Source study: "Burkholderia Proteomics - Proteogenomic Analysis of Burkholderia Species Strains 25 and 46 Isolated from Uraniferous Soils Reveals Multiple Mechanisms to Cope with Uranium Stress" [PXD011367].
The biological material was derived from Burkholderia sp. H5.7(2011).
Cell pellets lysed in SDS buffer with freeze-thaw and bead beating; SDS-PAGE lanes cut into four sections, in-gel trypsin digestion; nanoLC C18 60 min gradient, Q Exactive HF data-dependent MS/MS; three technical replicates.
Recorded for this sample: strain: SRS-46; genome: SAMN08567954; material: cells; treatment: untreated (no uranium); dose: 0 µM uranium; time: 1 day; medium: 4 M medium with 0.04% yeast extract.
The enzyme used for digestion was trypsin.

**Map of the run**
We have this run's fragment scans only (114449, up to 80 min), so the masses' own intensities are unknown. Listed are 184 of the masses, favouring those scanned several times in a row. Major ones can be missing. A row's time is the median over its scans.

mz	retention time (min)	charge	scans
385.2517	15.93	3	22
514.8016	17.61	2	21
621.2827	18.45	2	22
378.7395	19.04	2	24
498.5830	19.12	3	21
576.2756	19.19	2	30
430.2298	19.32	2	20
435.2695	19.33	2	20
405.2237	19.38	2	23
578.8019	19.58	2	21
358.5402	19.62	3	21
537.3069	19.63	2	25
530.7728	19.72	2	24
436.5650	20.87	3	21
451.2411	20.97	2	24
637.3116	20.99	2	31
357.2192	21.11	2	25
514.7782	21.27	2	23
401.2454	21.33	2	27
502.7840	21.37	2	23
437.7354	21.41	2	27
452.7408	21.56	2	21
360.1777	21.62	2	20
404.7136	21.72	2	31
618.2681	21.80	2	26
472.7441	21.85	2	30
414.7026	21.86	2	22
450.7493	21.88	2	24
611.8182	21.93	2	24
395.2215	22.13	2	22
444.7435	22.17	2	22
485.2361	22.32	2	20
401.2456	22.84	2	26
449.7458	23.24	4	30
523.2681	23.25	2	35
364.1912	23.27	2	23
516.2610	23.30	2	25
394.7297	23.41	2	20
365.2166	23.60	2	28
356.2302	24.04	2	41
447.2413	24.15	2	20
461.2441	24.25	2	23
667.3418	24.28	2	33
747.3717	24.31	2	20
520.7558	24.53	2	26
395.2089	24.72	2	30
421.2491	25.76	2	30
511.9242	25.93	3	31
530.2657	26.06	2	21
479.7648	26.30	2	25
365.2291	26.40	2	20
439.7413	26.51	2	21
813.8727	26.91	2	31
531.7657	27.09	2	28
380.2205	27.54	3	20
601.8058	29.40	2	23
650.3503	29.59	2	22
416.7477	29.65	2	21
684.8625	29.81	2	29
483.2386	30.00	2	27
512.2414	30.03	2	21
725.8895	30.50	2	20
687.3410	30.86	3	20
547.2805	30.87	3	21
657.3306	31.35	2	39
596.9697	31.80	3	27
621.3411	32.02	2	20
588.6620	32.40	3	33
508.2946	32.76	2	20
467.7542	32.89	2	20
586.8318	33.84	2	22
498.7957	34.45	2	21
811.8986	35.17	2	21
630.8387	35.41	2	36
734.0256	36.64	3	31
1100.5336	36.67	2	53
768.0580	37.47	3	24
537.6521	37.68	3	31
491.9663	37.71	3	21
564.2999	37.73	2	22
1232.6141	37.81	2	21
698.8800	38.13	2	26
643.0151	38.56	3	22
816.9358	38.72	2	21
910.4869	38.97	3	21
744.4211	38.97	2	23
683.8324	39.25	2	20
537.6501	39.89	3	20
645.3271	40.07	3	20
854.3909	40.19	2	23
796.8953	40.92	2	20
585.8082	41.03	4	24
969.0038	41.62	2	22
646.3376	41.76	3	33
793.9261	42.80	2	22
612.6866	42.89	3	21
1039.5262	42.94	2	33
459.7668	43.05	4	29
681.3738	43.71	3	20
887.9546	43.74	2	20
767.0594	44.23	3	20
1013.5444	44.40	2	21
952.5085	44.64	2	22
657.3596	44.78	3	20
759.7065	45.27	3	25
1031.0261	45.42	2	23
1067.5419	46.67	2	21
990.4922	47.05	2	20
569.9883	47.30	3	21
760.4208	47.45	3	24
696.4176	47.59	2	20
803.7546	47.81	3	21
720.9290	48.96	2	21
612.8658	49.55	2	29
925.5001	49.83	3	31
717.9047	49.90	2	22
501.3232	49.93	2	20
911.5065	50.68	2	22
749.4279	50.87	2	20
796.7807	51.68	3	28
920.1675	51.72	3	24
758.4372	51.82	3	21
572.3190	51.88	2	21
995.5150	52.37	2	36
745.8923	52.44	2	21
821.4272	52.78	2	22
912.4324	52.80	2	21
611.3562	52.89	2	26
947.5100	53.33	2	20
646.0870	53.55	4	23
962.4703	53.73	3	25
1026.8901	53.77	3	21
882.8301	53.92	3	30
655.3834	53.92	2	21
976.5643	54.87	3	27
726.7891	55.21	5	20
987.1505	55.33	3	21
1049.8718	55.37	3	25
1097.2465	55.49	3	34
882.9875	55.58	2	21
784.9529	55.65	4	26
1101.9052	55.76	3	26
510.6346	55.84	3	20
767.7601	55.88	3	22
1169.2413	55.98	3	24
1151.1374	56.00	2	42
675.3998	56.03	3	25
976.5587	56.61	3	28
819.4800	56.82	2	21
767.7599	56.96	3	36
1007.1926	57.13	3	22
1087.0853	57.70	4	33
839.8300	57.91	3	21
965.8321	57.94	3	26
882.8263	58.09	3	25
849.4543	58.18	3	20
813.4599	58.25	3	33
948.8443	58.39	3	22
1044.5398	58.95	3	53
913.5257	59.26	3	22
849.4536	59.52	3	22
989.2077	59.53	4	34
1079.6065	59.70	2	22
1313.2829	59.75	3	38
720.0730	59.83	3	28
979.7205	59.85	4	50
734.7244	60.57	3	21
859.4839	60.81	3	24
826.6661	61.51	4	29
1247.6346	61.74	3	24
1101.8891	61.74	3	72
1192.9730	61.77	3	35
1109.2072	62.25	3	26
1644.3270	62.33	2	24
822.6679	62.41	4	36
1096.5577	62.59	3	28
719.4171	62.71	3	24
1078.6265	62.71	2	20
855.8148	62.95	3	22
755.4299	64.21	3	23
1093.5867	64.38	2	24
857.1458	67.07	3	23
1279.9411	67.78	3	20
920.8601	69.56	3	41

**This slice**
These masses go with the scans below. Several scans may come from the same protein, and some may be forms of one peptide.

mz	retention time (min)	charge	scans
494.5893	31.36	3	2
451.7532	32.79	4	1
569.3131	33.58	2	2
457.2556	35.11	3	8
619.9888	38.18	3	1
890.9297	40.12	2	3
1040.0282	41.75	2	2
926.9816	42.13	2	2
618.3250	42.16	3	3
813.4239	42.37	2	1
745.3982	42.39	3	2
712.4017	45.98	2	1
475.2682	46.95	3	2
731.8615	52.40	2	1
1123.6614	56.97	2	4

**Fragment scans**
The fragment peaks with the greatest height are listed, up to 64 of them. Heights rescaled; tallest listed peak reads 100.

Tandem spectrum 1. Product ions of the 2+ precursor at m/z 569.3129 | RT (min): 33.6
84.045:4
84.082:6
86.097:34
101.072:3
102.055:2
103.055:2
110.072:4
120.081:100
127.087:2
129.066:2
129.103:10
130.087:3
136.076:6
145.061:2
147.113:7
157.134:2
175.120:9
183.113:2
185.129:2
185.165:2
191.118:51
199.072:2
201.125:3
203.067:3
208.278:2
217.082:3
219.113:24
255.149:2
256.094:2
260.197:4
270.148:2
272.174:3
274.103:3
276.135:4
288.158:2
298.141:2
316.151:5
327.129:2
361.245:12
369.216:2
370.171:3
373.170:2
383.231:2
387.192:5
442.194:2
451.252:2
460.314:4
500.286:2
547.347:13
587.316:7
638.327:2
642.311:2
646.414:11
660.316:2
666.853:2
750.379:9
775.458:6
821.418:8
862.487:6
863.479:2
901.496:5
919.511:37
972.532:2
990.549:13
Possible identities: {"FAGSEVSVTLK": "high, 99%"}
Protein: Ribosome maturation factor RimP (rimP, A0A103WZJ7, Burkholderia ubonensis)
Ion assignments: imm. E-18 = 84.045 | imm. K-17 = 84.082 | imm. L/I = 86.097 | AG-28 internal = 101.072 | imm. E = 102.055 | imm. F = 120.081 | AG internal = 129.066 | y1-18 = 129.103 | y1-17 = 130.087 | GS internal = 145.061 | y1 = 147.113 | VT-18 internal = 183.113 | a2 = 191.118 | SE-18 internal = 199.072 | VT internal = 201.125 | SE internal = 217.082 | b2 = 219.113 | GSE-18 internal = 256.094 | y2 = 260.197 | GSE internal = 274.103 | b3 = 276.135 | SVT internal = 288.158 | SEV-18 internal = 298.141 | SEV internal = 316.151 | y3 = 361.245 | GSEV internal = 373.170 | y9-18^2 = 451.252 | y4 = 460.314 | y5 = 547.347 | y6 = 646.414 | y7 = 775.458 | y8 = 862.487 | y9-18 = 901.496 | y9 = 919.511 | y10-18 = 972.532 | y10 = 990.549

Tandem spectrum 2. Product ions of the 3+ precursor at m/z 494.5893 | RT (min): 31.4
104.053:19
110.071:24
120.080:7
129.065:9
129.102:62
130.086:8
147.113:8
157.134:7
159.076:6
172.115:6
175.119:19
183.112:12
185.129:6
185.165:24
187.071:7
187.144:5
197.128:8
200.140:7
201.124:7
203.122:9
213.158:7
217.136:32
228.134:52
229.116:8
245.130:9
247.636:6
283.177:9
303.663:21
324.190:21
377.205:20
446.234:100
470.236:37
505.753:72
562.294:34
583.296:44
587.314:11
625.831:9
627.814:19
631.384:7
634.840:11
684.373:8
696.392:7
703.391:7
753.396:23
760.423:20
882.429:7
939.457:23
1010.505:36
Possible identities: {"AGVMLAGEGLHPSSR": "high, 99%"}
Protein: YciI family protein (DF015_16950, A0AB74D6N5, Burkholderia ubonensis)
Ion assignments: imm. M = 104.053 | imm. H = 110.071 | b2 = 129.065 | LA-28 internal = 157.134 | GE-28 internal = 159.076 | y1 = 175.119 | LA internal = 185.129 | GE internal = 187.071 | a3 = 200.140 | ML-28 internal = 217.136 | b3 = 228.134 | ML internal = 245.130 | y7^2 = 377.205 | y4 = 446.234 | y9^2 = 470.236 | y10^2 = 505.753 | y11^2 = 562.294 | y5 = 583.296 | y12^2 = 627.814 | y7 = 753.396 | y8 = 882.429 | y9 = 939.457 | y10 = 1010.505

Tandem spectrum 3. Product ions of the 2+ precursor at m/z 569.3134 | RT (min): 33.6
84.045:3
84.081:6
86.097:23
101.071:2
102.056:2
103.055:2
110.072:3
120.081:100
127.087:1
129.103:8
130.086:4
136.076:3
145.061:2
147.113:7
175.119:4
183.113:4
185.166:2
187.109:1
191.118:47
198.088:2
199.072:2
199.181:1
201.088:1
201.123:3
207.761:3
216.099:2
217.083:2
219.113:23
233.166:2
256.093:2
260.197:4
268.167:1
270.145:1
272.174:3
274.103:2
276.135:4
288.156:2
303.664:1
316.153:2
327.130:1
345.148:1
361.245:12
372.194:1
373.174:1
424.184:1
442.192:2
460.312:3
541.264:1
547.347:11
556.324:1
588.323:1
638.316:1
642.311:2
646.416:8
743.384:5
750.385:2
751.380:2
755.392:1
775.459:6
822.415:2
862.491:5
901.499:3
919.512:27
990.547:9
The same precursor as scan 1 and at about the same time. The peaks in common include that scan's y3, y4, y5, y6, y7, y8, y9 and y10.
Possible identities: {"FAGSEVSVTLK": "high, 99%"}
Protein: Ribosome maturation factor RimP (rimP, A0A103WZJ7, Burkholderia ubonensis)
Ion assignments: imm. E-18 = 84.045 | imm. K-17 = 84.081 | imm. L/I = 86.097 | imm. E = 102.056 | imm. F = 120.081 | y1-18 = 129.103 | y1-17 = 130.086 | GS internal = 145.061 | y1 = 147.113 | VT-18 internal = 183.113 | VS internal = 187.109 | a2 = 191.118 | AGS-18 internal = 198.088 | SE-18 internal = 199.072 | VT internal = 201.123 | AGS internal = 216.099 | SE internal = 217.083 | b2 = 219.113 | GSE-18 internal = 256.093 | y2 = 260.197 | SVT-18 internal = 270.145 | GSE internal = 274.103 | b3 = 276.135 | SVT internal = 288.156 | SEV internal = 316.153 | y3 = 361.245 | GSEV internal = 373.174 | y4 = 460.312 | y5 = 547.347 | y6 = 646.416 | y7 = 775.459 | y8 = 862.491 | y9-18 = 901.499 | y9 = 919.512 | y10 = 990.547

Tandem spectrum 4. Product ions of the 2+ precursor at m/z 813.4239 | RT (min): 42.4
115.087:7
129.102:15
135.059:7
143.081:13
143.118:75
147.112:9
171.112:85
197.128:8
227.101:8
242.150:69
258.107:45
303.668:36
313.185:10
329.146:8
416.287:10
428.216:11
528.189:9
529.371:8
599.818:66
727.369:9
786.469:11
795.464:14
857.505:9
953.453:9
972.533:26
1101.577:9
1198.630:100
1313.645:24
Possible identities: no reliable match

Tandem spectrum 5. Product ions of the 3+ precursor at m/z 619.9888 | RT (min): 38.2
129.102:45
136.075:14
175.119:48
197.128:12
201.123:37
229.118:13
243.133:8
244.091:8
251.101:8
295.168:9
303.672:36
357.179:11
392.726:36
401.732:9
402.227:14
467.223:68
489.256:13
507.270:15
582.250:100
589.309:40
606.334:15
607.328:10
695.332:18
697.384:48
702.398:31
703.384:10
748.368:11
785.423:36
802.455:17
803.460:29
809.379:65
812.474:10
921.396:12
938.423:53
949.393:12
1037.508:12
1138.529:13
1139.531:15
Possible identities: {"QLQHVLTVENIDYER via the M+1 peak": "high, 99%"}
Protein: Ribosome maturation factor RimP (rimP, A0A103WZJ7, Burkholderia ubonensis)
Ion assignments: imm. Y = 136.075 | y1 = 175.119 | TV internal = 201.123 | VE internal = 229.118 | EN internal = 244.091 | b5^2 = 303.672 | ENI internal = 357.179 | b7-18^2 = 401.732 | b7-17^2 = 402.227 | y3 = 467.223 | b4-18 = 489.256 | b4 = 507.270 | y4 = 582.250 | b5-17 = 589.309 | b5 = 606.334 | y5 = 695.332 | b6-17 = 702.398 | b7-18 = 802.455 | b7-18 iso1 = 803.460 | y6 = 809.379 | y7-17 = 921.396 | y7 = 938.423 | y9 = 1138.529 | y9 iso1 = 1139.531

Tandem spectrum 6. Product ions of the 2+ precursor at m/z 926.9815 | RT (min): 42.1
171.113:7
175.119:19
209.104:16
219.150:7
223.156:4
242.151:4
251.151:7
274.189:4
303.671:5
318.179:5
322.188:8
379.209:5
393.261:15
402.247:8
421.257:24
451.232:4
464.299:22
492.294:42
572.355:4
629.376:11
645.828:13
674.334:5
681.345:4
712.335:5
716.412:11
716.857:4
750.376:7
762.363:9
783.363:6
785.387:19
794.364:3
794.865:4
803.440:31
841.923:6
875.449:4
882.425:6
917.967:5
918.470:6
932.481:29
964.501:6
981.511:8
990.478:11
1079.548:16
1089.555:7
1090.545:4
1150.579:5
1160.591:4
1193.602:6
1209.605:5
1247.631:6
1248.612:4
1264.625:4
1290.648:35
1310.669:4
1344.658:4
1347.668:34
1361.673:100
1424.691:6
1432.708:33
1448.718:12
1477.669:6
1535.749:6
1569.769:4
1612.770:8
Possible identities: {"GILHAPNGETIGLEFER": "high, 99%"}
Protein: Ribosome maturation factor RimP (rimP, A0A103WZJ7, Burkholderia ubonensis)
Ion assignments: b2 = 171.113 | y1 = 175.119 | HA internal = 209.104 | LH-28 internal = 223.156 | LH internal = 251.151 | LHA internal = 322.188 | a4 = 393.261 | b4 = 421.257 | y3 = 451.232 | a5 = 464.299 | b5 = 492.294 | y12^2 = 681.345 | y13^2 = 716.857 | y6 = 750.376 | y14^2 = 785.387 | y15^2 = 841.923 | precursor-17^2 = 918.470 | y10 = 1150.579 | y11 = 1264.625 | y12 = 1361.673 | y13 = 1432.708 | y14 = 1569.769

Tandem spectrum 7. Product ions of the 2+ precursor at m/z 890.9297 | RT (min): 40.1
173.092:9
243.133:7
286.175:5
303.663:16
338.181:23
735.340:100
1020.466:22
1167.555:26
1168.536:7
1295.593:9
Possible identities: {"TALEAQFEGVPGQDYR": "fairly high, 90%"}
Protein: Pyruvate ferredoxin oxidoreductase (WJ35_12425, A0A125JT39, Burkholderia ubonensis)
Ion assignments: b2 = 173.092 | LE internal = 243.133 | b3 = 286.175 | y2 = 338.181 | y6 = 735.340 | y9 = 1020.466 | y11 = 1295.593

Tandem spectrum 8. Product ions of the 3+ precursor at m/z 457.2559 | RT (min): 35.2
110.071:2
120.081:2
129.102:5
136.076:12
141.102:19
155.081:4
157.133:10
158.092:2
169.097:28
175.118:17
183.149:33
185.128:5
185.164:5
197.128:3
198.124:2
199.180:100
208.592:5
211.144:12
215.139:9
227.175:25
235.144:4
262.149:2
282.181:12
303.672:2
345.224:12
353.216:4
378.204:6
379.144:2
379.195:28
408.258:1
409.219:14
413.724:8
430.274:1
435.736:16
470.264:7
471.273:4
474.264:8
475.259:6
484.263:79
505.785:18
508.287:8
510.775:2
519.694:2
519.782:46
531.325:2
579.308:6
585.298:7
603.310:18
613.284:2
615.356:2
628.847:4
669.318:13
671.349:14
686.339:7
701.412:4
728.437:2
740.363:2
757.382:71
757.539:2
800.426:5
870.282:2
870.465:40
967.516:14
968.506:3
Possible identities: {"LAPAMDLAALLDR": "very low, 20%", "PLAALM[+15.9949]REPQAR via the M+1 peak": "very low, 10%", "something unlisted": "medium, 70%"}
More than one sequence is compatible with the scan.
Protein: asparagine synthase (glutamine-hydrolyzing) (VL15_32380, A0A0J5ZC47, Burkholderia cepacia), if the peptide is right
Ion assignments for the first candidate: a2 = 157.133 | y1-17 = 158.092 | y1 = 175.118 | b2 = 185.128 | b3 = 282.181 | b4 = 353.216 | b5 = 484.263 | y12^2 = 628.847 | b10 = 967.516

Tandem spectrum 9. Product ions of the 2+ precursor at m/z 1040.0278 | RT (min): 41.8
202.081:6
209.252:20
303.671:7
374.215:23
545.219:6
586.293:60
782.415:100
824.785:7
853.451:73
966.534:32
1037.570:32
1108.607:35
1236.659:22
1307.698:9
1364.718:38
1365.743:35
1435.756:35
Possible identities: {"NSIDDVAGAQAALAPAPVGDAR": "high, 99%"}
Protein: Cellulose biosynthesis protein (WJ68_02230, A0ABD4E6Z1, Burkholderia ubonensis)
Ion assignments: b2 = 202.081 | b5 = 545.219 | y8 = 782.415 | y9 = 853.451 | y10 = 966.534 | y11 = 1037.570 | y12 = 1108.607 | y13 = 1236.659 | y14 = 1307.698 | y15 = 1364.718 | y16 = 1435.756

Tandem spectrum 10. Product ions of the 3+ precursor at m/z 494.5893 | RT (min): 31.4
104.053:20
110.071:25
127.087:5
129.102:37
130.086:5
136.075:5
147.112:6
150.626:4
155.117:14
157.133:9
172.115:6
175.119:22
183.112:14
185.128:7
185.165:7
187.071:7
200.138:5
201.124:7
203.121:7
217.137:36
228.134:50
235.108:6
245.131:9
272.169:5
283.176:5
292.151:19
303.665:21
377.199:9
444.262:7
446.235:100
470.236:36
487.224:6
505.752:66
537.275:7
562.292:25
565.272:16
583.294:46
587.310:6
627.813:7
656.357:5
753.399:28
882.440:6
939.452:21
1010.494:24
Same precursor as scan 2 and at about the same time. The peaks in common include scan 2's y7^2, y8, y9, y9^2, y10, y10^2, y11^2 and y12^2.
Possible identities: {"AGVMLAGEGLHPSSR": "high, 99%"}
Protein: YciI family protein (DF015_16950, A0AB74D6N5, Burkholderia ubonensis)
Ion assignments: imm. M = 104.053 | imm. H = 110.071 | LA-28 internal = 157.133 | y1 = 175.119 | LA internal = 185.128 | GE internal = 187.071 | a3 = 200.138 | ML-28 internal = 217.137 | b3 = 228.134 | ML internal = 245.131 | y5^2 = 292.151 | y7^2 = 377.199 | y4 = 446.235 | y9^2 = 470.236 | y10^2 = 505.752 | y11^2 = 562.292 | y5 = 583.294 | y12^2 = 627.813 | y7 = 753.399 | y8 = 882.440 | y9 = 939.452 | y10 = 1010.494

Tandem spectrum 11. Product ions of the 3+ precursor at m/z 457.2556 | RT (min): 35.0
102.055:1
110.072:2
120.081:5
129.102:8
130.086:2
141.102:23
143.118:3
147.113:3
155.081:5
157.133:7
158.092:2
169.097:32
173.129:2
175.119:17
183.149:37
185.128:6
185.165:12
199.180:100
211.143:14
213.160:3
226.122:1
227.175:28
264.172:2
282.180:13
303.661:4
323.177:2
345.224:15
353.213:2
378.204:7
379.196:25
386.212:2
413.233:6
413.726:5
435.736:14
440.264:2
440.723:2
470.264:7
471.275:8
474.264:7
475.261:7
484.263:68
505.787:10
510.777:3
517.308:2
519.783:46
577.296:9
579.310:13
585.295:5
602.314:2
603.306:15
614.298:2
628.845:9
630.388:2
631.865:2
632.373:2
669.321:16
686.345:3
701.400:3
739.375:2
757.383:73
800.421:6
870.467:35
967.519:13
Possible identities: {"LAPAMDLAALLDR": "very low, 25%", "something unlisted": "medium, 75%"}
Protein: asparagine synthase (glutamine-hydrolyzing) (VL15_32380, A0A0J5ZC47, Burkholderia cepacia), if the peptide is right
Ion assignments: a2 = 157.133 | y1-17 = 158.092 | y1 = 175.119 | b2 = 185.128 | b3-18 = 264.172 | b3 = 282.180 | b4 = 353.213 | b5 = 484.263 | y12^2 = 628.845 | b10 = 967.519

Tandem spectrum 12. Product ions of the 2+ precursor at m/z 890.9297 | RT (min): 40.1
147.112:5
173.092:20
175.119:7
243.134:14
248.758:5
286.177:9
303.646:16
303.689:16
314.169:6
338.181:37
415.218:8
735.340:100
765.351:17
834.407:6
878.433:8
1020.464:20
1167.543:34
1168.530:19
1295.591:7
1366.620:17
The same precursor as scan 7 and at about the same time. Recurring here: scan 7's b2, b3, y2, y6, y9 and y11.
Possible identities: {"TALEAQFEGVPGQDYR": "high, 99%"}
Protein: Pyruvate ferredoxin oxidoreductase (WJ35_12425, A0A125JT39, Burkholderia ubonensis)
Ion assignments: b2 = 173.092 | y1 = 175.119 | LE internal = 243.134 | b3 = 286.177 | ALE internal = 314.169 | y2 = 338.181 | b4 = 415.218 | y6 = 735.340 | y7 = 834.407 | y9 = 1020.464 | y10 = 1167.543 | y11 = 1295.591 | y12 = 1366.620

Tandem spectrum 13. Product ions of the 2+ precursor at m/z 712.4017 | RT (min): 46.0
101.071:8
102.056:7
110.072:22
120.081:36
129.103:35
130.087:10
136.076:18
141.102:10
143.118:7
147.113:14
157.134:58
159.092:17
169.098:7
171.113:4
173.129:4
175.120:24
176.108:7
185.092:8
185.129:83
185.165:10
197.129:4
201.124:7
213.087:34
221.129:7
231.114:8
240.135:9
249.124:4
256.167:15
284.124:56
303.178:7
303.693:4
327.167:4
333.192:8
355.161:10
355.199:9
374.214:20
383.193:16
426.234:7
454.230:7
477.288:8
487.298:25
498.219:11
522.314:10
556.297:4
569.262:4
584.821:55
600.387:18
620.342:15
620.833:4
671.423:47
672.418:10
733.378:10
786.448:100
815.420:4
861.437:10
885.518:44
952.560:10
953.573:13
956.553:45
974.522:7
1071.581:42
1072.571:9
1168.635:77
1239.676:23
Possible identities: {"AIAPDAVDALLAQR": "high, 99%"}
Protein: Major Facilitator Superfamily protein (DM43_757, A0AA88YW91, Burkholderia cepacia)
Ion assignments: imm. Q = 101.071 | AP-28 internal = 141.102 | AV-28 internal = 143.118 | a2 = 157.134 | AP internal = 169.098 | AV internal = 171.113 | y1 = 175.120 | PD-28 internal = 185.092 | b2 = 185.129 | PD internal = 213.087 | b3 = 256.167 | APD internal = 284.124 | y2 = 303.178 | APDA internal = 355.161 | y3 = 374.214 | PDAV internal = 383.193 | y4 = 487.298 | PDAVD internal = 498.219 | PDAVDA internal = 569.262 | y11^2 = 584.821 | y5 = 600.387 | y12^2 = 620.342 | y6 = 671.423 | y7 = 786.448 | y8 = 885.518 | y9 = 956.553 | y10 = 1071.581 | y11 = 1168.635 | y12 = 1239.676

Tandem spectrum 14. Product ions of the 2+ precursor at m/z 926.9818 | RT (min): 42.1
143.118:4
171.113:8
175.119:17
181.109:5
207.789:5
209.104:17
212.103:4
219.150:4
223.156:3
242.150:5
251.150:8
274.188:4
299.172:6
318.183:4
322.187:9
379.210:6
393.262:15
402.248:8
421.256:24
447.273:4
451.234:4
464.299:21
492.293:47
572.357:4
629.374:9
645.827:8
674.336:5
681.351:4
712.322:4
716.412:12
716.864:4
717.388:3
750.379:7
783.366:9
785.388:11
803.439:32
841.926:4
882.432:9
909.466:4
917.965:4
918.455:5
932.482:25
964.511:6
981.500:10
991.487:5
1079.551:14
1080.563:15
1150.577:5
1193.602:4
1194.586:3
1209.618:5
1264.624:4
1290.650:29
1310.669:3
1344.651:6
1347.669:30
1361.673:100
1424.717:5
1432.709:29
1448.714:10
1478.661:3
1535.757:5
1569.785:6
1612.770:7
Same precursor as scan 6 and at about the same time. The peaks in common include that scan's y6, y10, y11, y12, y13, y13^2, y14^2 and y15^2.
Possible identities: {"GILHAPNGETIGLEFER": "high, 99%"}
Protein: Ribosome maturation factor RimP (rimP, A0A103WZJ7, Burkholderia ubonensis)
Ion assignments: a2 = 143.118 | b2 = 171.113 | y1 = 175.119 | HA-28 internal = 181.109 | HA internal = 209.104 | PN internal = 212.103 | LH-28 internal = 223.156 | LH internal = 251.150 | LHA internal = 322.187 | a4 = 393.262 | b4 = 421.256 | y3 = 451.234 | a5 = 464.299 | b5 = 492.293 | y13^2 = 716.864 | y6 = 750.379 | y14^2 = 785.388 | y15^2 = 841.926 | y8 = 964.511 | y10 = 1150.577 | y11 = 1264.624 | y12-17 = 1344.651 | y12 = 1361.673 | y13 = 1432.709

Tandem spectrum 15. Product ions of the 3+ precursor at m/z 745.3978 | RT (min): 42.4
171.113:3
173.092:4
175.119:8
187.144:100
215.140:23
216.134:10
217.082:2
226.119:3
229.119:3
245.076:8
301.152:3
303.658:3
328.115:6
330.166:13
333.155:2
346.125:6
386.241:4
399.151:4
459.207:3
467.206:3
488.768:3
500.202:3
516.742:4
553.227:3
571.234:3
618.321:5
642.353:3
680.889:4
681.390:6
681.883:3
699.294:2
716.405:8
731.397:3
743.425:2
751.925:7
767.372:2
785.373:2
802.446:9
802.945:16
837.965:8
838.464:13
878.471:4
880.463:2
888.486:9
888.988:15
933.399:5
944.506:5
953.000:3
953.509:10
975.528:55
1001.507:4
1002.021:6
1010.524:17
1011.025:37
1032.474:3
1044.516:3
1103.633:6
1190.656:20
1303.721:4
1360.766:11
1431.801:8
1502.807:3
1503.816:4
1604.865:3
Possible identities: {"TLDETATAAGISKPFLSQVER": "high, 99%"}
Protein: Uncharacterized protein (WI38_20550, A0A124L9R1, Burkholderia ubonensis)
Ion assignments: GI internal = 171.113 | TA internal = 173.092 | y1 = 175.119 | a2 = 187.144 | b2 = 215.140 | SK internal = 216.134 | DE-28 internal = 217.082 | LD internal = 229.119 | DE internal = 245.076 | y5-17^2 = 301.152 | DET-18 internal = 328.115 | b3 = 330.166 | DET internal = 346.125 | GISK internal = 386.241 | b4 = 459.207 | y5 = 618.321 | y12^2 = 680.889 | y12^2 iso1 = 681.390 | y13^2 = 716.405 | y6 = 731.397 | y14^2 = 751.925 | b8-18 = 785.373 | y15^2 = 802.446 | y15^2 iso1 = 802.945 | y16^2 = 837.965 | y16^2 iso1 = 838.464 | y7 = 878.471 | y17^2 = 888.486 | y17^2 iso1 = 888.988 | y18-17^2 = 944.506 | y18^2 = 953.000 | y8 = 975.528 | y19-18^2 = 1001.507 | y19-17^2 = 1002.021 | y19^2 = 1010.524 | y19^2 iso1 = 1011.025 | b11 = 1044.516 | y9 = 1103.633 | y10 = 1190.656 | y11 = 1303.721 | y12 = 1360.766 | y13 = 1431.801

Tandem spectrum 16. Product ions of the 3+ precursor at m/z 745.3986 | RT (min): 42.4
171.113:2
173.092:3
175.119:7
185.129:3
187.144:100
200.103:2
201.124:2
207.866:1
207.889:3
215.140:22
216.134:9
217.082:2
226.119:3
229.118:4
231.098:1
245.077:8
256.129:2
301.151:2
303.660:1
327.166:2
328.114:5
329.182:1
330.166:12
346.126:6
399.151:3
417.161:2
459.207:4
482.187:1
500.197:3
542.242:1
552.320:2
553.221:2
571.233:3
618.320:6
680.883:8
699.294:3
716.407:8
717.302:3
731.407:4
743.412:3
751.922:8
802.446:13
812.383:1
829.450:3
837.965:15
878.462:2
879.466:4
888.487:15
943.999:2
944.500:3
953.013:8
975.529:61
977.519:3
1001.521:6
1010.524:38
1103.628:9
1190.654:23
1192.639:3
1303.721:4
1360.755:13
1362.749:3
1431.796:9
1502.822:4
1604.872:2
Same precursor as scan 15 and at about the same time. Shared peaks include that scan's y13, y13^2, y14^2, y15^2, y16^2, y17^2, y18^2 and y19^2.
Possible identities: {"TLDETATAAGISKPFLSQVER": "high, 99%"}
Protein: Uncharacterized protein (WI38_20550, A0A124L9R1, Burkholderia ubonensis)
Ion assignments: GI internal = 171.113 | TA internal = 173.092 | y1 = 175.119 | a2 = 187.144 | AAG internal = 200.103 | IS internal = 201.124 | b2 = 215.140 | SK internal = 216.134 | DE-28 internal = 217.082 | LD internal = 229.118 | ET internal = 231.098 | DE internal = 245.077 | y5-17^2 = 301.151 | DET-18 internal = 328.114 | LSQ internal = 329.182 | b3 = 330.166 | DET internal = 346.126 | DETA internal = 417.161 | b4 = 459.207 | b5-18 = 542.242 | y9^2 = 552.320 | y5 = 618.320 | y12^2 = 680.883 | y13^2 = 716.407 | y6 = 731.407 | y14-17^2 = 743.412 | y14^2 = 751.922 | y15^2 = 802.446 | y16-17^2 = 829.450 | y16^2 = 837.965 | y17^2 = 888.487 | y18-18^2 = 943.999 | y18-17^2 = 944.500 | y18^2 = 953.013 | y8 = 975.529 | y19-18^2 = 1001.521 | y19^2 = 1010.524 | y9 = 1103.628 | y10 = 1190.654 | y12 = 1360.755 | y13 = 1431.796 | y14 = 1502.822

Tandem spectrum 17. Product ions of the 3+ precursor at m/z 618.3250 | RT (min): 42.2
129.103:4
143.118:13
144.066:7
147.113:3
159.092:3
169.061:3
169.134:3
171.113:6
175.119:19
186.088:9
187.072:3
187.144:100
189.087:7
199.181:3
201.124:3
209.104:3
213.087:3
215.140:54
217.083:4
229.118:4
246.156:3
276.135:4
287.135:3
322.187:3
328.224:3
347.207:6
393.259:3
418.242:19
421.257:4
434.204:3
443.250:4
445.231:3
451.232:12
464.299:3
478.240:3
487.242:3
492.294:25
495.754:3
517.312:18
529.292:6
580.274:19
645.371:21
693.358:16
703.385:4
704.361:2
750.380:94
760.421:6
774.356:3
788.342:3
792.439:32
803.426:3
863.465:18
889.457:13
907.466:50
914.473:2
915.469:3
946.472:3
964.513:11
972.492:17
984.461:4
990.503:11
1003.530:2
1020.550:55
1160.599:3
Same neutral mass as scan 14, in a different charge state and at about the same time. Recurring here: scan 14's b2, b4, b5, y1, y3, y6 and y8.
Possible identities: {"GILHAPNGETIGLEFER": "high, 99%"}
Protein: Ribosome maturation factor RimP (rimP, A0A103WZJ7, Burkholderia ubonensis)
Ion assignments: a2 = 143.118 | b2 = 171.113 | y1 = 175.119 | y2-17 = 287.135 | LHA internal = 322.187 | a4 = 393.259 | b4 = 421.257 | y3-17 = 434.204 | b9^2 = 445.231 | y3 = 451.232 | a5 = 464.299 | b10-17^2 = 487.242 | b5 = 492.294 | b10^2 = 495.754 | y4 = 580.274 | y5 = 693.358 | b7 = 703.385 | y6 = 750.380 | y7 = 863.465 | b9 = 889.457 | y8 = 964.513 | b10-18 = 972.492 | b10 = 990.503 | b12 = 1160.599
Probable co-eluting peptide: TLLDFQVATAR, 2+, precursor 617.85. Ions: b2 = 215.140 | y2 = 246.156 | b3 = 328.224 | y3 = 347.207 | y4 = 418.242 | b4 = 443.250 | y5 = 517.312 | y6 = 645.371 | y7 = 792.439 | y8 = 907.466 | y9 = 1020.550

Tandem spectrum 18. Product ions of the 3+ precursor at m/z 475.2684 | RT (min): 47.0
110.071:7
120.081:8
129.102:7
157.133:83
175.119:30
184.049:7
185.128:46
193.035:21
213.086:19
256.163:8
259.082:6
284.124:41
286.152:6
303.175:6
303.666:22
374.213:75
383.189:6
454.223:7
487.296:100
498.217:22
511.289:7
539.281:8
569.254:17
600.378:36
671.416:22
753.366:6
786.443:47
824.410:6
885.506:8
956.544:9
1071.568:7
The same neutral mass as scan 13, in a different charge state. The peaks in common include that scan's y3, y4, y5, y6, y7, y8, y9 and y10.
Possible identities: {"AIAPDAVDALLAQR": "high, 99%"}
Protein: Major Facilitator Superfamily protein (DM43_757, A0AA88YW91, Burkholderia cepacia)
Ion assignments: a2 = 157.133 | y1 = 175.119 | b2 = 185.128 | PD internal = 213.086 | b3 = 256.163 | APD internal = 284.124 | y2-17 = 286.152 | y2 = 303.175 | y3 = 374.213 | PDAV internal = 383.189 | y4 = 487.296 | PDAVD internal = 498.217 | b6 = 539.281 | PDAVDA internal = 569.254 | y5 = 600.378 | y6 = 671.416 | b8 = 753.366 | y7 = 786.443 | b9 = 824.410 | y8 = 885.506 | y9 = 956.544 | y10 = 1071.568

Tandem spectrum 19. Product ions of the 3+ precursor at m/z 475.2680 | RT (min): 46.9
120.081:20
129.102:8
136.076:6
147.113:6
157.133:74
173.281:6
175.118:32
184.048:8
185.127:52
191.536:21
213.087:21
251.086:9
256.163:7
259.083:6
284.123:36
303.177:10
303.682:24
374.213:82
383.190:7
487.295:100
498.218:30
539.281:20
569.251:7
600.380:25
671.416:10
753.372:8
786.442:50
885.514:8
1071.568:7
The same precursor as scan 18 and at about the same time. The peaks in common include scan 18's y2, y3, y4, y5, y6, y7, y8 and y10.
Possible identities: {"AIAPDAVDALLAQR": "high, 99%"}
Protein: Major Facilitator Superfamily protein (DM43_757, A0AA88YW91, Burkholderia cepacia)
Ion assignments: a2 = 157.133 | y1 = 175.118 | b2 = 185.127 | PD internal = 213.087 | b3 = 256.163 | APD internal = 284.123 | y2 = 303.177 | y3 = 374.213 | PDAV internal = 383.190 | y4 = 487.295 | PDAVD internal = 498.218 | b6 = 539.281 | PDAVDA internal = 569.251 | y5 = 600.380 | y6 = 671.416 | b8 = 753.372 | y7 = 786.442 | y8 = 885.514 | y10 = 1071.568

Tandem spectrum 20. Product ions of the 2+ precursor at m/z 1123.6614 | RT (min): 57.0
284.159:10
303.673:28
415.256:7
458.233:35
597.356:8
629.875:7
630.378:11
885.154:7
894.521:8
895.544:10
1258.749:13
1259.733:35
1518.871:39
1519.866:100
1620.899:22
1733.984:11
Possible identities: {"ILPVFASWLARHKPALDRR": "very low, 35%", "something unlisted": "medium, 65%"}
Protein: Pyruvate ferredoxin oxidoreductase (WJ35_12425, A0A125JT39, Burkholderia ubonensis), if the peptide is right
Ion assignments: y5 = 630.378 | y12 = 1518.871 | b13 = 1519.866

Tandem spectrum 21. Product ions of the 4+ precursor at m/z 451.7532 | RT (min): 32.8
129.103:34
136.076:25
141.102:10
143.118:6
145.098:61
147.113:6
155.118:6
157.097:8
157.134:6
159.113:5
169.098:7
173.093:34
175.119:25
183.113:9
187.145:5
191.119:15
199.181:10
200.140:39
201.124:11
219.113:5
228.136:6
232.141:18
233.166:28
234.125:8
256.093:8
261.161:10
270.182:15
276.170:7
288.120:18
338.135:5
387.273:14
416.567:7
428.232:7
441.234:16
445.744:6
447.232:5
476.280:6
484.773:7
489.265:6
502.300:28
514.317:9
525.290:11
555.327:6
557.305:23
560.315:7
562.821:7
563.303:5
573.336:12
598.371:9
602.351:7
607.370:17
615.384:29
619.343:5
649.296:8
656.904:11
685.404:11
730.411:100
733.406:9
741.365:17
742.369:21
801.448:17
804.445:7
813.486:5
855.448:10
Possible identities: {"FAGSEVSVTLKKPLDGR": "high, 99%"}
Protein: Ribosome maturation factor RimP (rimP, A0A103WZJ7, Burkholderia ubonensis)
Ion assignments: y1 = 175.119 | a2 = 191.119 | b2 = 219.113 | y2 = 232.141 | b12^3 = 416.567 | y9^2 = 514.317 | y5 = 557.305 | b11^2 = 560.315 | y11-18^2 = 598.371 | y11^2 = 607.370 | y12^2 = 656.904 | y6 = 685.404 | y7 = 813.486
Probable co-eluting peptide: TADLDVLR, 2+, precursor 451.75. Ions: b2 = 173.093 | b3 = 288.120 | y3 = 387.273 | y4 = 502.300 | y5 = 615.384 | y6 = 730.411 | y7 = 801.448

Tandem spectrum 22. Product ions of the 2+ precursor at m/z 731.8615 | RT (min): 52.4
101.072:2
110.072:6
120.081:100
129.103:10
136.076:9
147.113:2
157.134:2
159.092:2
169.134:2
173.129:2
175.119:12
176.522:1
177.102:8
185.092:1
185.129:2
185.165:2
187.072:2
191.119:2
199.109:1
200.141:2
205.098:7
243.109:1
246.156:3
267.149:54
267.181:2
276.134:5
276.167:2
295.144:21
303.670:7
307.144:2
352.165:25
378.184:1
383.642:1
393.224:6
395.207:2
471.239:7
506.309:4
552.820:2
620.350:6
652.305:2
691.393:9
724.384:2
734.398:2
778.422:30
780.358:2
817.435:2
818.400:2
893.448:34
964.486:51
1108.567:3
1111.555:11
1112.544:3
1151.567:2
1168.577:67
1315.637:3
Possible identities: {"FFGFADSANLFAR": "high, 99%"}
Protein: Uncharacterized protein (WI38_20550, A0A124L9R1, Burkholderia ubonensis)
Ion assignments: imm. F = 120.081 | y1 = 175.119 | FG-28 internal = 177.102 | AD internal = 187.072 | FG internal = 205.098 | y2 = 246.156 | a2 = 267.149 | GFA internal = 276.134 | b2 = 295.144 | b3 = 352.165 | y3 = 393.224 | y4 = 506.309 | y5 = 620.350 | y6 = 691.393 | y7 = 778.422 | y8 = 893.448 | y9 = 964.486 | y10 = 1111.555 | y11 = 1168.577 | y12 = 1315.637

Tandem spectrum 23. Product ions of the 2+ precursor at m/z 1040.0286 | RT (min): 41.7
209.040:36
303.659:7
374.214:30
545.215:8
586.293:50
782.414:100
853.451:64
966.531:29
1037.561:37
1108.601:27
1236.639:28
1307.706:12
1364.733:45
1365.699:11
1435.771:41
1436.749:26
Same precursor as scan 9 and at about the same time. Recurring here: scan 9's y8, y9, y10, y11, y12, y14, y15 and y16.
Possible identities: {"NSIDDVAGAQAALAPAPVGDAR": "fairly high, 90%"}
Protein: Cellulose biosynthesis protein (WJ68_02230, A0ABD4E6Z1, Burkholderia ubonensis)
Ion assignments: b5 = 545.215 | y8 = 782.414 | y9 = 853.451 | y10 = 966.531 | y11 = 1037.561 | y12 = 1108.601 | y14 = 1307.706 | y15 = 1364.733 | y16 = 1435.771

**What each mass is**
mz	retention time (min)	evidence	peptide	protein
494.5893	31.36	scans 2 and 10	AGVMLAGEGLHPSSR	YciI family protein (A0AB74D6N5)
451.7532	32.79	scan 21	FAGSEVSVTLKKPLDGR	rimP
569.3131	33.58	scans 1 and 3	FAGSEVSVTLK	rimP
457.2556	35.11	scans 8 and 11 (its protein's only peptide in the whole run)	LAPAMDLAALLDR (only a guess)	asparagine synthase (glutamine-hydrolyzing) (A0A0J5ZC47), if the peptide is right (rests on one peptide)
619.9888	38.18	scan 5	QLQHVLTVENIDYER via the M+1 peak	rimP
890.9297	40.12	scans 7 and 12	TALEAQFEGVPGQDYR	Pyruvate ferredoxin oxidoreductase (A0A125JT39)
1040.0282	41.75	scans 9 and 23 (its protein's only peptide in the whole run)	NSIDDVAGAQAALAPAPVGDAR	Cellulose biosynthesis protein (A0ABD4E6Z1) (rests on one peptide)
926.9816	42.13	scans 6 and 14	GILHAPNGETIGLEFER	rimP
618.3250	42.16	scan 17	GILHAPNGETIGLEFER	rimP
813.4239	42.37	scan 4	unlabelled	-
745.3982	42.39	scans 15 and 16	TLDETATAAGISKPFLSQVER	Uncharacterized protein (A0A124L9R1)
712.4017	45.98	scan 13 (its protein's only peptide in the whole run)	AIAPDAVDALLAQR	Major Facilitator Superfamily protein (A0AA88YW91) (rests on one peptide)
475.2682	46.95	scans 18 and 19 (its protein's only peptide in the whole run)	AIAPDAVDALLAQR	Major Facilitator Superfamily protein (A0AA88YW91) (rests on one peptide)
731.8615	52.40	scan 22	FFGFADSANLFAR	Uncharacterized protein (A0A124L9R1)
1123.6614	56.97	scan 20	ILPVFASWLARHKPALDRR (only a guess)	Pyruvate ferredoxin oxidoreductase (A0A125JT39), if the peptide is right

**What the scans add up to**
- Scans 1, 3, 5, 6, 14, 17 and 21: 4 peptides of Ribosome maturation factor RimP (rimP, A0A103WZJ7, Burkholderia ubonensis). These scans cover residues 50-64, 85-101 and 106-122 of its 152 residues.
- Scans 15, 16 and 22: 2 peptides of Uncharacterized protein (WI38_20550, A0A124L9R1, Burkholderia ubonensis). These scans cover residues 31-51 and 93-105 of its 193 residues.